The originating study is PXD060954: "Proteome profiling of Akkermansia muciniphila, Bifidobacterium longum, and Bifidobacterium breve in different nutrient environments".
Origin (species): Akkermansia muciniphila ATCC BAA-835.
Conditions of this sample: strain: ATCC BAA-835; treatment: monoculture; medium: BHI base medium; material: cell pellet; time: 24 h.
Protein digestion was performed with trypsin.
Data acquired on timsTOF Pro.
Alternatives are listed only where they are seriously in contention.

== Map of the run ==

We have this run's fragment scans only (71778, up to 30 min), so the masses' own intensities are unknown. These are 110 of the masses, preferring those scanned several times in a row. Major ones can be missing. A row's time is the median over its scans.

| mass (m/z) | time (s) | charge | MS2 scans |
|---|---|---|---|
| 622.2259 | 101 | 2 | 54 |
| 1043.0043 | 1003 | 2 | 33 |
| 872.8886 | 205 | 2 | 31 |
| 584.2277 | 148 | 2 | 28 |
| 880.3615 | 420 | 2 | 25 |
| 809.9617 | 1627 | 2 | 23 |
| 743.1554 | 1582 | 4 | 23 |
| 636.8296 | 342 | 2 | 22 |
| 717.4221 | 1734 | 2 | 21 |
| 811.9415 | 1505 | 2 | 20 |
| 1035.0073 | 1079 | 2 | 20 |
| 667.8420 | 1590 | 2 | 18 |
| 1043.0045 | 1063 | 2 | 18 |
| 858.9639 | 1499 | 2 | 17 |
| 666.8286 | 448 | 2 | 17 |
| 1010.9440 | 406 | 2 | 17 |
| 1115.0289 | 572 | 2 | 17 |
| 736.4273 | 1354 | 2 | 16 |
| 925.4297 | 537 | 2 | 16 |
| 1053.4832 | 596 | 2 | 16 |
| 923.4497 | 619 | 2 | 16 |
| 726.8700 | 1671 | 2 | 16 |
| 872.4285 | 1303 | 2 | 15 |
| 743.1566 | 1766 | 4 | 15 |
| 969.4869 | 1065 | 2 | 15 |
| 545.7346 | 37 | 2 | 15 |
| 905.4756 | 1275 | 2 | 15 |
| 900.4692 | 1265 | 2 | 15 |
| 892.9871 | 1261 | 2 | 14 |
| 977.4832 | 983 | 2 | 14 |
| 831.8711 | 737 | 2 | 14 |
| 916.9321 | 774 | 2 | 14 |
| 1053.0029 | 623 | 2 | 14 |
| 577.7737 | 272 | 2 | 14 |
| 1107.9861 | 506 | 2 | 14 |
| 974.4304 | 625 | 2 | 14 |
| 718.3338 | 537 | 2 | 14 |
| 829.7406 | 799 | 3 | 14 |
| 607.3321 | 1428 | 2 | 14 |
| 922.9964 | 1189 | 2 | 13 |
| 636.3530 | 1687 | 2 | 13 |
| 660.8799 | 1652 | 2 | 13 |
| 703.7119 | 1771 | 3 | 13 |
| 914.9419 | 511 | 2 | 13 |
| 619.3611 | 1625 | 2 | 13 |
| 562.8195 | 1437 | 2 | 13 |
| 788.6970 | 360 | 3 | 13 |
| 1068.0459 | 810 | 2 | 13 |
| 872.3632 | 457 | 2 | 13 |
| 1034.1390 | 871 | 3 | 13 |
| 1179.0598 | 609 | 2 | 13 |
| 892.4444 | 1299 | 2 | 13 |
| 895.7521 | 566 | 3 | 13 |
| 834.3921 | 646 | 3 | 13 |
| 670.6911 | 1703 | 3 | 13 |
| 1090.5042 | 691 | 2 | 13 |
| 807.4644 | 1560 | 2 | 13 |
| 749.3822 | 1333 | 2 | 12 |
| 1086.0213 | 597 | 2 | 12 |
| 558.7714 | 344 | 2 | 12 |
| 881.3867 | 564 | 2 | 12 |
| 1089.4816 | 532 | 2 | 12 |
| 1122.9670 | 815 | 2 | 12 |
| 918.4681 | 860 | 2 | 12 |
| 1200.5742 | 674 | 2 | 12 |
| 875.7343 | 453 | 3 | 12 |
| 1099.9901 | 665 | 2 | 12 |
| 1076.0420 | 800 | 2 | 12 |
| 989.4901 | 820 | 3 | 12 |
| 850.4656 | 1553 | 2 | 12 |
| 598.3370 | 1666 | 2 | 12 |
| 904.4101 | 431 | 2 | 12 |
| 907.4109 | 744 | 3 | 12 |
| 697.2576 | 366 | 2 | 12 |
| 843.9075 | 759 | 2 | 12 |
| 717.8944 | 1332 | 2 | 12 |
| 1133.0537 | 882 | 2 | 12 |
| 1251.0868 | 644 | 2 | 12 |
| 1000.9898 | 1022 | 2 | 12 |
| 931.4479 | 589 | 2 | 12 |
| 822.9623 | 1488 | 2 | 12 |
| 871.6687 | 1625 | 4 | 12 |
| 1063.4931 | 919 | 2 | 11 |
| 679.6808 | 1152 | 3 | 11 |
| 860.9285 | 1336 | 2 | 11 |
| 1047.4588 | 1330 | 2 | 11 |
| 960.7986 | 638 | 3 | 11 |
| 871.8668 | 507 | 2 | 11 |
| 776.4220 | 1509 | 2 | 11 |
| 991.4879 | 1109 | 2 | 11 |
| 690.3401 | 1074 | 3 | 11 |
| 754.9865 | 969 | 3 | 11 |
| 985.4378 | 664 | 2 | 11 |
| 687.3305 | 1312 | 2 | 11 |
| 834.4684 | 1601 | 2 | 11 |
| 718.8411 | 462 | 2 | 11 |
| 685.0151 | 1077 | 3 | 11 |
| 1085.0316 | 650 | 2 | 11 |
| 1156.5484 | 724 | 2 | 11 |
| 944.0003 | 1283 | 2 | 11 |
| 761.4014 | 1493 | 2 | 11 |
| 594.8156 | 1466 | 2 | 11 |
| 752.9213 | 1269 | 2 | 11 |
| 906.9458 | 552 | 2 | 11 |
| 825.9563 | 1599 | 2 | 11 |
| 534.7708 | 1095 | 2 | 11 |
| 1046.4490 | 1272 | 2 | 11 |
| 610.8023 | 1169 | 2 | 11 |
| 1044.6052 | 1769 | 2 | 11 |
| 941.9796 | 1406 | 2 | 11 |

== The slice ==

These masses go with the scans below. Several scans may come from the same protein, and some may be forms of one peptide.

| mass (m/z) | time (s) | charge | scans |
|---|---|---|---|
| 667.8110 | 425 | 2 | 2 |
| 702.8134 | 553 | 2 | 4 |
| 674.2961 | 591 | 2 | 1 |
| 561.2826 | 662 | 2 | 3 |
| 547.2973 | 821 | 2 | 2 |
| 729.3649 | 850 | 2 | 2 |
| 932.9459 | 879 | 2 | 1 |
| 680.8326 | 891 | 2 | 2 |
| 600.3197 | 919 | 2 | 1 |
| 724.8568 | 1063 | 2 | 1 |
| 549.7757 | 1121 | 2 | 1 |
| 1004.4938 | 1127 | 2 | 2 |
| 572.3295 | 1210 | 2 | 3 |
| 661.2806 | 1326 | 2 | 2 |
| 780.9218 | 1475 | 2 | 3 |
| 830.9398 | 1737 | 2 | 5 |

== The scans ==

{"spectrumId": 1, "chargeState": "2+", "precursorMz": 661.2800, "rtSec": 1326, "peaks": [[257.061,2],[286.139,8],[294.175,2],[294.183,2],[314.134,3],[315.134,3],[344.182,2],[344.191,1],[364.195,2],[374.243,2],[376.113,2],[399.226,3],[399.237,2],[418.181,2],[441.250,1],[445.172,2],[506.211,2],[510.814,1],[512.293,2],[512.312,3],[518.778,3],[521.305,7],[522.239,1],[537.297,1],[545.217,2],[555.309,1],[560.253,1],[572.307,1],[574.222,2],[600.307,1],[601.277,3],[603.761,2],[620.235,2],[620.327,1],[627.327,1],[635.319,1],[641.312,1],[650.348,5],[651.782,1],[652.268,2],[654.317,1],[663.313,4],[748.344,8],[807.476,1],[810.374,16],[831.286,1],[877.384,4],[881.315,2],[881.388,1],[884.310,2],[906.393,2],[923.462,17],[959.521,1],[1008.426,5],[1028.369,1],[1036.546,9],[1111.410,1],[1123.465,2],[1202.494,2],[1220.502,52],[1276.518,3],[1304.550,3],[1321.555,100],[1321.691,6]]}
Annotation: 294.183: y2; 441.250: y3; 601.277: y4; 748.344: y5; 877.384: y6; 1008.426: y7; 1123.465: y8; 1220.502: y9; 314.134: b3; 445.172: b4; 574.222: b5; 881.315: b7; 1028.369: b8; 1202.494: y9-H2O; 286.139: a3; 652.268: parent-H2O²⁺; 1321.555: parent; 376.113: internal-DME; 620.235: internal-PDMEF
What it could be: {"TPDMEFC[+57.0215]FFK": "very strong, 99%"}

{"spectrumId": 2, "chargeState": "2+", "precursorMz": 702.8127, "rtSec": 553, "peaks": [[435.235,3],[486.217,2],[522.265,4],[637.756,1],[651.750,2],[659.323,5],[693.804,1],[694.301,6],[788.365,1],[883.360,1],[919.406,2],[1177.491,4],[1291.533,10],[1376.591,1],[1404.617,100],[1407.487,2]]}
Annotation: 435.235: y3; 522.265: y4; 659.323: y5; 788.365: y6; 919.406: y7; 1177.491: y9; 1291.533: y10; 486.217: b4; 883.360: b7; 637.756: y10-NH3²⁺; 693.804: parent-H2O²⁺; 694.301: parent-NH3²⁺; 1404.617: parent
What it could be: {"INEEMEHSPYR": "very strong, 99%"}

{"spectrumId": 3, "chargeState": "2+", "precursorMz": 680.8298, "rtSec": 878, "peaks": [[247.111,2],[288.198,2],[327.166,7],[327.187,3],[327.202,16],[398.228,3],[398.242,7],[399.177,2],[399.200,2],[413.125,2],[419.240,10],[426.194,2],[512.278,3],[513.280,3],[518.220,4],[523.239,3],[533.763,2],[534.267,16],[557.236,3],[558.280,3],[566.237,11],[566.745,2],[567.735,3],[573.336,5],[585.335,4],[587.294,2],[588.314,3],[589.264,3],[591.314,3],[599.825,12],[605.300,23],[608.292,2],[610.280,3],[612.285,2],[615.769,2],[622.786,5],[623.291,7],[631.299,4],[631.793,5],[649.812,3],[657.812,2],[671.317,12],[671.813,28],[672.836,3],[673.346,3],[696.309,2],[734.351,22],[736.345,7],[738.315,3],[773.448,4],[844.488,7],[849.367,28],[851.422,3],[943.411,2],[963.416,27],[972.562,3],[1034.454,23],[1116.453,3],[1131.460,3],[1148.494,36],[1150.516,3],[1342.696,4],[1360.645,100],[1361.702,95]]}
Annotation: 288.198: y2; 419.240: y3; 534.267: y4; 605.300: y5; 734.351: y6; 849.367: y7; 963.416: y8; 1034.454: y9; 1148.494: y10; 631.299: y11²⁺; 327.202: b3; 398.242: b4; 512.278: b5; 587.294: y5-H2O; 1131.460: y10-NH3; 566.237: y10-NH3²⁺; 622.786: y11-NH3²⁺; 610.280: b6-NH3; 671.813: parent-H2O²⁺; 1360.645: parent; 623.291: y11-NH3²⁺ iso1
What it could be: {"VLNANDEADMLR": "very strong, 99%"}
Likely also present: YPEQATVVAIDR (2+, m/z 681.35): 518.220: b4; 573.336: y5; 773.448: y7; 844.488: y8

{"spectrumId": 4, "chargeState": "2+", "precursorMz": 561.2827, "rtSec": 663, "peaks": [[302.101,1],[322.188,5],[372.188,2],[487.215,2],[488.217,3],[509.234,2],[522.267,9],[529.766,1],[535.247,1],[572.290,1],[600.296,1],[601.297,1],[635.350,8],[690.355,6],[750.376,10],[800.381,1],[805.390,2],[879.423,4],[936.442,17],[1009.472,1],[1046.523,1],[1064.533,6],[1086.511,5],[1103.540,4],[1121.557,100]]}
Annotation: 322.188: y2; 522.267: y4; 635.350: y5; 750.376: y6; 879.423: y7; 936.442: y8; 1064.533: y9; 372.188: b4; 487.215: b5; 600.296: b6; 800.381: b8; 1046.523: y9-H2O; 1121.557: parent
What it could be: {"GKGEDIAEFR": "very strong, 99%"}

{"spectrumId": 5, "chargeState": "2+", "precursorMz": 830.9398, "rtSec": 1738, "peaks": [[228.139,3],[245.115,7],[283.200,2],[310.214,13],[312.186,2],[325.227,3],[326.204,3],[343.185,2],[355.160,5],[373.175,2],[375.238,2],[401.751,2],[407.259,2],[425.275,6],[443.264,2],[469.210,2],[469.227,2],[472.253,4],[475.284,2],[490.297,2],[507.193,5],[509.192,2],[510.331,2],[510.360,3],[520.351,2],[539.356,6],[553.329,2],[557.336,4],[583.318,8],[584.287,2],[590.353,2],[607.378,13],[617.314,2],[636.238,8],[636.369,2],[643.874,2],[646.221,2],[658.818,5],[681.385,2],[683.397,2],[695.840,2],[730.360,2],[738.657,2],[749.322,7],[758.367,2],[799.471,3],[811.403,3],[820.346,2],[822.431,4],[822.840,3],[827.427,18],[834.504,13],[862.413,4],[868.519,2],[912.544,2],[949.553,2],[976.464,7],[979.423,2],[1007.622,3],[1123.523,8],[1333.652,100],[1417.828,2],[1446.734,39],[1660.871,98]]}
Annotation: 507.193: y4; 636.238: y5; 749.322: y6; 862.413: y7; 976.464: y8; 1123.523: y9; 1333.652: y11; 1446.734: y12; 425.275: b4; 799.471: b7; 912.544: b8; 658.818: y11-NH3²⁺; 310.214: b3-H2O; 407.259: b4-H2O; 520.351: b5-H2O; 1007.622: b9-H2O; 822.431: parent-NH3²⁺; 1660.871: parent; 472.253: internal-PIFN
What it could be: {"LTLPIFNLLEC[+57.0215]GDR": "very strong, 99%"}

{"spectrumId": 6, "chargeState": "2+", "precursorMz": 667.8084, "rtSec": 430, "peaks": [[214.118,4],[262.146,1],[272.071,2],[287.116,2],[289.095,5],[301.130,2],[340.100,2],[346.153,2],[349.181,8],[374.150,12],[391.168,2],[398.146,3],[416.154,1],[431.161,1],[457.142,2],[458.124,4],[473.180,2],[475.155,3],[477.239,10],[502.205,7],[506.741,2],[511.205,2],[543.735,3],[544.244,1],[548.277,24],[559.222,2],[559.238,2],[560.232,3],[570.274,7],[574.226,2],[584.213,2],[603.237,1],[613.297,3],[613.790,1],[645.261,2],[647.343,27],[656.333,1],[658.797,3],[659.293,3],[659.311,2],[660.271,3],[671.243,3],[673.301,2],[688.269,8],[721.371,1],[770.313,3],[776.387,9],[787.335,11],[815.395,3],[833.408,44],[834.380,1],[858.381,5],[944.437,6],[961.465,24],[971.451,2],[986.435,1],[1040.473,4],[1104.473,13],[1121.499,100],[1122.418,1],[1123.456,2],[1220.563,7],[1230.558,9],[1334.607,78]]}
Annotation: 262.146: y2; 349.181: y3; 477.239: y4; 548.277: y5; 647.343: y6; 776.387: y7; 833.408: y8; 961.465: y9; 1121.499: y10; 1220.563: y11; 214.118: b2; 374.150: b3; 502.205: b4; 559.222: b5; 688.269: b6; 787.335: b7; 858.381: b8; 986.435: b9; 815.395: y8-H2O; 944.437: y9-NH3; 1104.473: y10-NH3; 671.243: b6-NH3; 770.313: b7-NH3; 346.153: a3; 660.271: a6; 658.797: parent-H2O²⁺; 659.293: parent-NH3²⁺; 1334.607: parent; 289.095: internal-C[+57.0215]Q; 475.155: internal-C[+57.0215]QGE
What it could be: {"NVC[+57.0215]QGEVAQSSR": "very strong, 99%"}

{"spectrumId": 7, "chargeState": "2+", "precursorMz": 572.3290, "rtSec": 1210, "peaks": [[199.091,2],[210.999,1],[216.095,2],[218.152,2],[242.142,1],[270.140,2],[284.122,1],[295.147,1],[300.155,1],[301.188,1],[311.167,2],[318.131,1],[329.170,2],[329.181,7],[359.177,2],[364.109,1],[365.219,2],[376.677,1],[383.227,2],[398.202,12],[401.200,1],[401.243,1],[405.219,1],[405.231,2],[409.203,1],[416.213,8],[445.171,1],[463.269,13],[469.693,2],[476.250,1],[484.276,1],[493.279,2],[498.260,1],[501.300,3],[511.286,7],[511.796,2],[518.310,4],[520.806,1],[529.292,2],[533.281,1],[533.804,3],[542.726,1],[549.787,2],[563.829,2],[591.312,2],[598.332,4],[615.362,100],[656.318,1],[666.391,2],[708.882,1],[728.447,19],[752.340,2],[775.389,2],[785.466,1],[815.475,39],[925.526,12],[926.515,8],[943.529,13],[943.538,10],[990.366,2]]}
Annotation: 405.231: y3; 518.310: y4; 615.362: y5; 728.447: y6; 815.475: y7; 943.538: y8; 329.181: b3; 416.213: b4; 529.292: b5; 598.332: y5-NH3; 925.526: y8-H2O; 926.515: y8-NH3; 463.269: y8-H2O²⁺; 311.167: b3-H2O; 398.202: b4-H2O; 511.286: b5-H2O; 301.188: a3; 501.300: a5; 216.095: internal-QS
What it could be: {"SLQSLPLMVR": "very strong, 99%"}

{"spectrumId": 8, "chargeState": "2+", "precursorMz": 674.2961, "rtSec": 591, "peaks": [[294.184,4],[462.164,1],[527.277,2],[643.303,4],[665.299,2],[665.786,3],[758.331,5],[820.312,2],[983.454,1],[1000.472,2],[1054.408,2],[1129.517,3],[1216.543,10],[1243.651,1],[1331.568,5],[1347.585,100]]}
Annotation: 294.184: y2; 643.303: y5; 758.331: y6; 1000.472: y8; 1129.517: y9; 1216.543: y10; 462.164: b4; 820.312: b7; 1054.408: b9; 983.454: y8-NH3; 665.299: parent-H2O²⁺; 665.786: parent-NH3²⁺; 1347.585: parent
What it could be: {"MSENKDDYAFK": "very strong, 99%"}

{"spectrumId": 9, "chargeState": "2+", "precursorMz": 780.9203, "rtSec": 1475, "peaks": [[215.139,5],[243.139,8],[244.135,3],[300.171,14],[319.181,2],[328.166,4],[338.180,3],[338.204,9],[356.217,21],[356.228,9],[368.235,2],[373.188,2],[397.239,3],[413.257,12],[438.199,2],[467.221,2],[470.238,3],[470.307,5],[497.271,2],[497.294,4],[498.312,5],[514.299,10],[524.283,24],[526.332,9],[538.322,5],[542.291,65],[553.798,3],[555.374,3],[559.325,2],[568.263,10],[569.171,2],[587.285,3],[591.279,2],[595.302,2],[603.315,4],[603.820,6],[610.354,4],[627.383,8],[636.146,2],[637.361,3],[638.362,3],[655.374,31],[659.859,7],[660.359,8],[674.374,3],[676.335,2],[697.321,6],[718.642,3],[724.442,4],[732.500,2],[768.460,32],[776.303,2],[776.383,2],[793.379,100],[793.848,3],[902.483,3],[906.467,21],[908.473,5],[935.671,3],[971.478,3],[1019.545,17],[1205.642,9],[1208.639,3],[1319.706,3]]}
Annotation: 338.180: y2; 467.221: y3; 568.263: y4; 793.379: y6; 906.467: y7; 1019.545: y8; 1205.642: y9; 603.315: y9²⁺; 659.859: y10²⁺; 356.217: b3; 542.291: b4; 655.374: b5; 768.460: b6; 338.204: b3-H2O; 524.283: b4-H2O; 637.361: b5-H2O; 215.139: a2; 514.299: a4; 627.383: a5; 300.171: internal-LW; 526.332: internal-ILWL; 660.359: y10²⁺ iso1
What it could be: {"EILWLLPQTEYR": "very strong, 99%"}

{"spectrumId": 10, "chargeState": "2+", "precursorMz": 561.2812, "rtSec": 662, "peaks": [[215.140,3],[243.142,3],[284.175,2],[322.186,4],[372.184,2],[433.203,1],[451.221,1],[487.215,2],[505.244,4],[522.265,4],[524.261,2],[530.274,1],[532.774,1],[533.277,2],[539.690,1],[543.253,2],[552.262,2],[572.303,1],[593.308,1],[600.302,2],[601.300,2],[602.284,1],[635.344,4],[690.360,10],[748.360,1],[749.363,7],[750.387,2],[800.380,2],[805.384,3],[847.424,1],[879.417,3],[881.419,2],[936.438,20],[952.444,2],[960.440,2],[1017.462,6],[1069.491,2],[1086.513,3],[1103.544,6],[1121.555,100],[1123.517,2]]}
Same precursor as scan 4 and at about the same time. Shared peaks include scan 4's b6, b8, y2, y4, y5, y6, y7 and y8.
Annotation: 322.186: y2; 522.265: y4; 635.344: y5; 750.387: y6; 879.417: y7; 936.438: y8; 532.774: y9²⁺; 243.142: b3; 372.184: b4; 487.215: b5; 600.302: b6; 800.380: b8; 505.244: y4-NH3; 524.261: y9-NH3²⁺; 572.303: a6; 1121.555: parent
What it could be: {"GKGEDIAEFR": "very strong, 99%"}

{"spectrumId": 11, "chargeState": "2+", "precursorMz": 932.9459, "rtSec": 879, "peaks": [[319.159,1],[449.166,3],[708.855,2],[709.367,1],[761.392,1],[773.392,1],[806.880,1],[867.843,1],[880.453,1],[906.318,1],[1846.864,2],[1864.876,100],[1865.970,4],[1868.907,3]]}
Annotation: 319.159: y3; 708.855: y13²⁺; 449.166: b4; 1864.876: parent
What it could be: {"FDADIVVEKDGEEVDGK": "weak, 60%"}

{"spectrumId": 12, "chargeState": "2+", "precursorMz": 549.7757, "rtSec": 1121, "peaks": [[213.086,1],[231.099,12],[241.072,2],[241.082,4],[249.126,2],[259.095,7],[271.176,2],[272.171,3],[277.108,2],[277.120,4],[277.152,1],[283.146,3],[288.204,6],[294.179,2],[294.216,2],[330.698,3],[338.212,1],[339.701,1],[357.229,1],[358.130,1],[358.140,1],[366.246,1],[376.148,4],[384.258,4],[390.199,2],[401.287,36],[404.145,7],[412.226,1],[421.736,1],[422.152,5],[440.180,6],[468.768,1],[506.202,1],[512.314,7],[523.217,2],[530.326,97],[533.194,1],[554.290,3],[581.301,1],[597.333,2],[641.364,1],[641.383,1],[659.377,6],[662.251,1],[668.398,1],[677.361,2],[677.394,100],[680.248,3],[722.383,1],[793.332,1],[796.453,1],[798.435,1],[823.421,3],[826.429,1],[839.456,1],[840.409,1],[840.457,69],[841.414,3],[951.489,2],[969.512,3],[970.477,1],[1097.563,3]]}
Annotation: 288.204: y2; 401.287: y3; 530.326: y4; 677.394: y5; 840.457: y6; 969.512: y7; 259.095: b2; 422.152: b3; 271.176: y2-NH3; 384.258: y3-NH3; 512.314: y4-H2O; 659.377: y5-H2O; 823.421: y6-NH3; 412.226: y6-NH3²⁺; 951.489: y7-H2O; 241.082: b2-H2O; 404.145: b3-H2O; 680.248: b5-H2O; 793.332: b6-H2O; 231.099: a2; 277.120: internal-FE; 390.199: internal-FEI; 440.180: internal-EYF
What it could be: {"EEYFEIIR": "very strong, 99%"}

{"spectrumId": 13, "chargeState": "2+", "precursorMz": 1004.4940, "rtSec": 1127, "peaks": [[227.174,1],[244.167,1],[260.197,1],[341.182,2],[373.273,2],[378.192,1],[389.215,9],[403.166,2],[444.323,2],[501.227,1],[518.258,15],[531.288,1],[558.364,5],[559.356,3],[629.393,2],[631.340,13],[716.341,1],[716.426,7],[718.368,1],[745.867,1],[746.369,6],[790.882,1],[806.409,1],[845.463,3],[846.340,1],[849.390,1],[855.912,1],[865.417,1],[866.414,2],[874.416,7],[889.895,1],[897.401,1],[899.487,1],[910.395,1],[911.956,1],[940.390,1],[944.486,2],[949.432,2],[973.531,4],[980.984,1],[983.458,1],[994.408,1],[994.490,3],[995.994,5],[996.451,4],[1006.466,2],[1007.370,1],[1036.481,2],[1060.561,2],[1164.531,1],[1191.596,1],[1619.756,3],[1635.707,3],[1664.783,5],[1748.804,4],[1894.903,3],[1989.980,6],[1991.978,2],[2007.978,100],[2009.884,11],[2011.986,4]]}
Annotation: 260.197: y2; 444.323: y4; 558.364: y5; 629.393: y6; 716.426: y7; 845.463: y8; 973.531: y9; 1060.561: y10; 745.867: y14²⁺; 1619.756: y15; 874.416: y16²⁺; 1894.903: y17; 389.215: b3; 518.258: b4; 631.340: b5; 746.369: b6; 1635.707: b15; 1748.804: b16; 865.417: y16-H2O²⁺; 501.227: b4-NH3; 995.994: parent-NH3²⁺; 2007.978: parent
What it could be: {"LFQELDSDSQESANALIK": "very strong, 99%"}

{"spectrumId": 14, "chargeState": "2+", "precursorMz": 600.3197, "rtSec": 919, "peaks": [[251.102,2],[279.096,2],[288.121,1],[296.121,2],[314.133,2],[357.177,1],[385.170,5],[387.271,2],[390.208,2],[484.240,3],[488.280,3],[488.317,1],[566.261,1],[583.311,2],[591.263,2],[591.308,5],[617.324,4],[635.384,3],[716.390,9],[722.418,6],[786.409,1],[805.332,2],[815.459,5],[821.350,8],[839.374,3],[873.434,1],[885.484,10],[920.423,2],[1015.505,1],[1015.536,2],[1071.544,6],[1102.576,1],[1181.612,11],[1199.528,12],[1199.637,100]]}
Annotation: 387.271: y3; 488.317: y4; 635.384: y5; 722.418: y6; 885.484: y7; 1071.544: y9; 1199.637: parent
What it could be: {"KGEYSFTLVR": "strong, 90%"}
Likely also present: PSEAVVEELAR (2+, m/z 600.32): 314.133: b3; 385.170: b4; 484.240: b5; 488.280: y4; 583.311: b6; 617.324: y5; 716.390: y6; 815.459: y7; 1015.536: y9; 1102.576: y10

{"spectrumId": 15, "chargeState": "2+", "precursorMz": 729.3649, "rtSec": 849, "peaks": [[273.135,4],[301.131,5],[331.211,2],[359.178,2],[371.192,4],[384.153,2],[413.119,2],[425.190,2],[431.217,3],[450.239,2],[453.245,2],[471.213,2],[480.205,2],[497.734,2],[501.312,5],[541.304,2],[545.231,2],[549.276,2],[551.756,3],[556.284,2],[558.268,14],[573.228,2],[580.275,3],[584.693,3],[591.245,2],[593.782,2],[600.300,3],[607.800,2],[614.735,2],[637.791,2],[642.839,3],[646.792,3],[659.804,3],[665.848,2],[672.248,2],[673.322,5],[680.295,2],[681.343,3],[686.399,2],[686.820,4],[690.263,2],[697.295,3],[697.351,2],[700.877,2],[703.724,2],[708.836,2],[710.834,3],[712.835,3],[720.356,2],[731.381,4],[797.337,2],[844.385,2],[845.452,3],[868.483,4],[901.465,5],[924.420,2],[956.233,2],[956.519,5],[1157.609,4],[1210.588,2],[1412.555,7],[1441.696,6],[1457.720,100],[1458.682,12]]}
Annotation: no ion series assigned
What it could be: none found

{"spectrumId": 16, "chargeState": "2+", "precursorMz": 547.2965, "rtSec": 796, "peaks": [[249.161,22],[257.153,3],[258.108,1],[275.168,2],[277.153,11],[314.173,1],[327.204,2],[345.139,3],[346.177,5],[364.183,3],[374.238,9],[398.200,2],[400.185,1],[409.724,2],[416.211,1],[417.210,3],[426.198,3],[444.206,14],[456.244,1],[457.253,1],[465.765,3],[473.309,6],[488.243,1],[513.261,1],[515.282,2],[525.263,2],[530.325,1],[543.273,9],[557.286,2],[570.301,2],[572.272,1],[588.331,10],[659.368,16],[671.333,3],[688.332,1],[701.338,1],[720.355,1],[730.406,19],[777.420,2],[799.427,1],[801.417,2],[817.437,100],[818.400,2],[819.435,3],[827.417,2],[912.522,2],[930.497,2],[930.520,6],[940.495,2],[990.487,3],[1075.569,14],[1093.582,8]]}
Annotation: 275.168: y2; 374.238: y3; 473.309: y4; 588.331: y5; 659.368: y6; 730.406: y7; 817.437: y8; 930.520: y9; 465.765: y9²⁺; 277.153: b2; 364.183: b3; 720.355: b7; 799.427: y8-H2O; 912.522: y9-H2O; 457.253: y9-NH3²⁺; 346.177: b3-H2O; 417.210: b4-H2O; 488.243: b5-H2O; 801.417: b8-H2O; 249.161: a2; 1093.582: parent; 258.108: internal-AAD; 345.139: internal-SAAD
What it could be: {"YLSAADVVQK": "very strong, 99%"}

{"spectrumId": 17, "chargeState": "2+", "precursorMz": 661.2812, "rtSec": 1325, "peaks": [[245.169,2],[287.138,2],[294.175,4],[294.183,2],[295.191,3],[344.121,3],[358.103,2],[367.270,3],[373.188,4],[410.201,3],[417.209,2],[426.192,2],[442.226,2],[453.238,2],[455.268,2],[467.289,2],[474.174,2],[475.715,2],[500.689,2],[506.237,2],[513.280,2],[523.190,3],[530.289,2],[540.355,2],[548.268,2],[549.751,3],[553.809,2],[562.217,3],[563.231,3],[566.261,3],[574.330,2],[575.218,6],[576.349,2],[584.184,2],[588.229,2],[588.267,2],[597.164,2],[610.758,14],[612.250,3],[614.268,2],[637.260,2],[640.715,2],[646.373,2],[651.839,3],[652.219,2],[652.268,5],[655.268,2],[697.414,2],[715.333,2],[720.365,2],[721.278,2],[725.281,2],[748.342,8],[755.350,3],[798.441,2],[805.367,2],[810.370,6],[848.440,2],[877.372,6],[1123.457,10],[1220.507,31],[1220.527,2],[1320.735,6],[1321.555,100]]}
The same precursor as scan 1 and at about the same time. Shared peaks include scan 1's y2, y5, y8 and y9.
Annotation: 294.183: y2; 748.342: y5; 1123.457: y8; 1220.507: y9; 610.758: y9²⁺; 721.278: b6; 652.268: parent-H2O²⁺; 1321.555: parent
What it could be: {"TPDMEFC[+57.0215]FFK": "very strong, 99%"}

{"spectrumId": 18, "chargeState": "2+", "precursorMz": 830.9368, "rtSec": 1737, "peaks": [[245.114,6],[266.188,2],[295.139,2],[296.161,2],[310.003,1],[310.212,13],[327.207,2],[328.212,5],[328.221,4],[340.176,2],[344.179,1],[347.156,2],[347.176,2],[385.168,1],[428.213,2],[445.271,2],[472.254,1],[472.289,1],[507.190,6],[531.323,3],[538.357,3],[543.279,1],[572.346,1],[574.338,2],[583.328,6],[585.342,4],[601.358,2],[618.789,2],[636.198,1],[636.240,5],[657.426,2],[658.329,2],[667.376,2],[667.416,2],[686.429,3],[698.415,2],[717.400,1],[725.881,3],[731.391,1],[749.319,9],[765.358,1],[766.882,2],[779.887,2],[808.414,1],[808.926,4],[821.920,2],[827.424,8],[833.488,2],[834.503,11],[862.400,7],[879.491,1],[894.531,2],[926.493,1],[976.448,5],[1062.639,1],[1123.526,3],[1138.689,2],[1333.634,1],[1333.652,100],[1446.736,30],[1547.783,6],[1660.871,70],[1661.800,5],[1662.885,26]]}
The same precursor as scan 5 and at about the same time. Recurring here: scan 5's y4, y5, y6, y7, y8, y9, y11 and y12.
Annotation: 507.190: y4; 636.240: y5; 749.319: y6; 862.400: y7; 976.448: y8; 1123.526: y9; 1333.652: y11; 1446.736: y12; 1547.783: y13; 328.221: b3; 538.357: b5; 658.329: y11-H2O²⁺; 310.212: b3-H2O; 667.416: b6-H2O; 894.531: b8-H2O; 821.920: parent-H2O²⁺; 1660.871: parent; 472.254: internal-PIFN
What it could be: {"LTLPIFNLLEC[+57.0215]GDR": "very strong, 99%"}

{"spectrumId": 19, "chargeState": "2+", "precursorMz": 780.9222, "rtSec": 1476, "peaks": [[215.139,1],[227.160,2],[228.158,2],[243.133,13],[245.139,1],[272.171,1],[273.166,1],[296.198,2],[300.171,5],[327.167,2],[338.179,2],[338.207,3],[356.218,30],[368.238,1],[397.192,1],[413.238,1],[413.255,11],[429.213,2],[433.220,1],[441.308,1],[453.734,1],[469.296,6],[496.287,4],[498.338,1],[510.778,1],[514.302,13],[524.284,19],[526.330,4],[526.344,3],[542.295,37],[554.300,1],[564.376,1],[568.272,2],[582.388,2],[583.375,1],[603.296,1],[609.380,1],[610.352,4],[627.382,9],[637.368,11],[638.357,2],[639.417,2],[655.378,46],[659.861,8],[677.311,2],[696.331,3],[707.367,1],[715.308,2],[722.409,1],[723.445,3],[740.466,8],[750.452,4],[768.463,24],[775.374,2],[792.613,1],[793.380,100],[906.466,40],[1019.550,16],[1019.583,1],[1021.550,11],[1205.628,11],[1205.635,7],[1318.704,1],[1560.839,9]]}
The same precursor as scan 9 and at about the same time. Recurring here: scan 9's b6, y2, y4, y6, y7, y8, y9 and y10²⁺.
Annotation: 338.179: y2; 568.272: y4; 696.331: y5; 793.380: y6; 397.192: y6²⁺; 906.466: y7; 453.734: y7²⁺; 1019.550: y8; 1205.628: y9; 1318.704: y10; 659.861: y10²⁺; 243.133: b2; 356.218: b3; 542.295: b4; 655.378: b5; 768.463: b6; 775.374: y6-H2O; 338.207: b3-H2O; 524.284: b4-H2O; 637.368: b5-H2O; 750.452: b6-H2O; 1205.635: b10-H2O; 215.139: a2; 514.302: a4; 627.382: a5; 740.466: a6; 1560.839: parent; 300.171: internal-LW; 327.167: internal-PQT; 413.255: internal-ILW
What it could be: {"EILWLLPQTEYR": "very strong, 99%"}

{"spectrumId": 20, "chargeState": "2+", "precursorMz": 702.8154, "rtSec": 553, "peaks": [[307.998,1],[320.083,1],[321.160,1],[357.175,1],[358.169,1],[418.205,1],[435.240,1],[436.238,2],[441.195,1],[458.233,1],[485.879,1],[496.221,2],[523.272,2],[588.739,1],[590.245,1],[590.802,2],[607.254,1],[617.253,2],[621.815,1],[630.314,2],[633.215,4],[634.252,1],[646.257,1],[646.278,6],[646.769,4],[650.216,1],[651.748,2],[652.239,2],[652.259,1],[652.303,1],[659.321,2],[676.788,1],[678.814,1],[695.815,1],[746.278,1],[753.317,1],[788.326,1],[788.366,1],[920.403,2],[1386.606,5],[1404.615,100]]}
Same precursor as scan 2 and at about the same time. The peaks in common include scan 2's y3, y5 and y6.
Annotation: 435.240: y3; 659.321: y5; 788.366: y6; 646.278: y10²⁺; 357.175: b3; 617.253: b5; 321.160: y2-NH3; 418.205: y3-NH3; 607.254: b10-NH3²⁺; 1404.615: parent
What it could be: {"INEEMEHSPYR": "strong, 90%"}

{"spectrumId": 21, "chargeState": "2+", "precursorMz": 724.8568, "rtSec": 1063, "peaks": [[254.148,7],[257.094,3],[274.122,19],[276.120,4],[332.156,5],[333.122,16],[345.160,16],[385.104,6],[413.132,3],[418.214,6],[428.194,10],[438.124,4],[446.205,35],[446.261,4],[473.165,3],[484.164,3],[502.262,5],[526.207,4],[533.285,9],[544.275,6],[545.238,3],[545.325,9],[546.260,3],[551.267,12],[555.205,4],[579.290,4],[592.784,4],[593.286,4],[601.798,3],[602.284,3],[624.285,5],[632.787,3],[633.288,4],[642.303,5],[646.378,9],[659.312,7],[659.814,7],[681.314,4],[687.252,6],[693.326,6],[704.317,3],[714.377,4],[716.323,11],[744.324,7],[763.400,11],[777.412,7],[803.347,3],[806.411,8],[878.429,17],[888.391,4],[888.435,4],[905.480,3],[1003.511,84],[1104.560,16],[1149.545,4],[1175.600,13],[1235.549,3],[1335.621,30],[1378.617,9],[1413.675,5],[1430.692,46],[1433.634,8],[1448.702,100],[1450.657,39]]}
Annotation: 446.261: y4; 533.285: y5; 646.378: y6; 777.412: y7; 1003.511: y9; 502.262: y9²⁺; 1104.560: y10; 1175.600: y11; 1335.621: y12; 274.122: b2; 345.160: b3; 446.205: b4; 803.347: b7; 888.435: y8-H2O; 544.275: y10-NH3²⁺; 579.290: y11-H2O²⁺; 659.312: y12-H2O²⁺; 659.814: y12-NH3²⁺; 428.194: b4-H2O; 418.214: a4; 333.122: internal-C[+57.0215]AT
What it could be: {"IC[+57.0215]ATPEMLSGELK": "very strong, 99%"}

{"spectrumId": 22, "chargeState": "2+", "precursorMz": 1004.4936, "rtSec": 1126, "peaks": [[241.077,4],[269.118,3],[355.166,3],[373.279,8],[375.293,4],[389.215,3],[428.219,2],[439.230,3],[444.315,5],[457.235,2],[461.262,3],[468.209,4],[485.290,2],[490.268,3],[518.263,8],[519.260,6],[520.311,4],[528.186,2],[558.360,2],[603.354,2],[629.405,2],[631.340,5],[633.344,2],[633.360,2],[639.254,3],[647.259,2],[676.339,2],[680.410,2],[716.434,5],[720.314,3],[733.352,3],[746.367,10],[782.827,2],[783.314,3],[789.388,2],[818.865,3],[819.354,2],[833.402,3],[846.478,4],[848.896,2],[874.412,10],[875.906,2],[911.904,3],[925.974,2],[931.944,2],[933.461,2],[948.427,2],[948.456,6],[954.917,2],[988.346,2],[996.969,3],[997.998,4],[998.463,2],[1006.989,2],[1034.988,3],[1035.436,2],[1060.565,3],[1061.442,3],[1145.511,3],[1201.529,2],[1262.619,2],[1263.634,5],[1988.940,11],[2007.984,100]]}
Same precursor as scan 13 and at about the same time. Recurring here: scan 13's b5, b6, y4, y5, y6, y7, y10 and y16²⁺.
Annotation: 373.279: y3; 444.315: y4; 558.360: y5; 629.405: y6; 716.434: y7; 1060.565: y10; 1262.619: y12; 874.412: y16²⁺; 389.215: b3; 518.263: b4; 631.340: b5; 746.367: b6; 833.402: b7; 948.427: b8; 1145.511: b10-H2O; 490.268: a4; 2007.984: parent
What it could be: {"LFQELDSDSQESANALIK": "very strong, 99%"}

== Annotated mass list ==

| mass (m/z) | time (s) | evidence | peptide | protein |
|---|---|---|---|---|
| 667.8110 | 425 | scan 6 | NVC[+57.0215]QGEVAQSSR | Polyprenyl synthetase (B2ULN0) |
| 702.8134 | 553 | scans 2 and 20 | INEEMEHSPYR | Uncharacterized protein (B2UL04) |
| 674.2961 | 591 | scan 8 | MSENKDDYAFK | Uncharacterized protein (B2UL04) |
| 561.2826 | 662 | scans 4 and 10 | GKGEDIAEFR | Uncharacterized protein (B2UL04) |
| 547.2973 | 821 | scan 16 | YLSAADVVQK | Uncharacterized protein (B2UL04) |
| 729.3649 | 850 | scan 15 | unlabelled | - |
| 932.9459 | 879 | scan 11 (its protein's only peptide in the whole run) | FDADIVVEKDGEEVDGK (uncertain) | Phosphotransferase system, phosphocarrier protein HPr (B2UML9), if the peptide is right (rests on one peptide) |
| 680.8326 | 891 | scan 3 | VLNANDEADMLR | Uncharacterized protein (B2UL04) |
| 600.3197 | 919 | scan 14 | KGEYSFTLVR | Uncharacterized protein (B2UL04) |
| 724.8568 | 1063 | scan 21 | IC[+57.0215]ATPEMLSGELK | Uncharacterized protein (B2UL04) |
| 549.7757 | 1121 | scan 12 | EEYFEIIR | Polyprenyl synthetase (B2ULN0) |
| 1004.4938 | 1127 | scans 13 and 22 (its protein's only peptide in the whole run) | LFQELDSDSQESANALIK | Uncharacterized protein (B2UNC8) (rests on one peptide) |
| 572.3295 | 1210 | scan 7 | SLQSLPLMVR | Uncharacterized protein (B2UL04) |
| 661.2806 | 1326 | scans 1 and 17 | TPDMEFC[+57.0215]FFK | Uncharacterized protein (B2UL04) |
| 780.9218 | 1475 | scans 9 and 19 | EILWLLPQTEYR | Polyprenyl synthetase (B2ULN0) |
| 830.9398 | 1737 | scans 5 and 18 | LTLPIFNLLEC[+57.0215]GDR | Polyprenyl synthetase (B2ULN0) |

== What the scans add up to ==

- Scans 1, 2, 3, 4, 7, 8, 10, 14, 16, 17, 20 and 21: 9 peptides of Uncharacterized protein (Amuc_1455, B2UL04). These scans cover residues 65-77, 113-122, 129-138, 178-187, 215-224, 232-242, 279-301 and 315-324 of its 337 residues.
- Scans 5, 6, 9, 12, 18 and 19: 4 peptides of Polyprenyl synthetase (Amuc_1597, B2ULN0). These scans cover residues 150-161, 170-177, 245-258 and 305-316 of its 336 residues.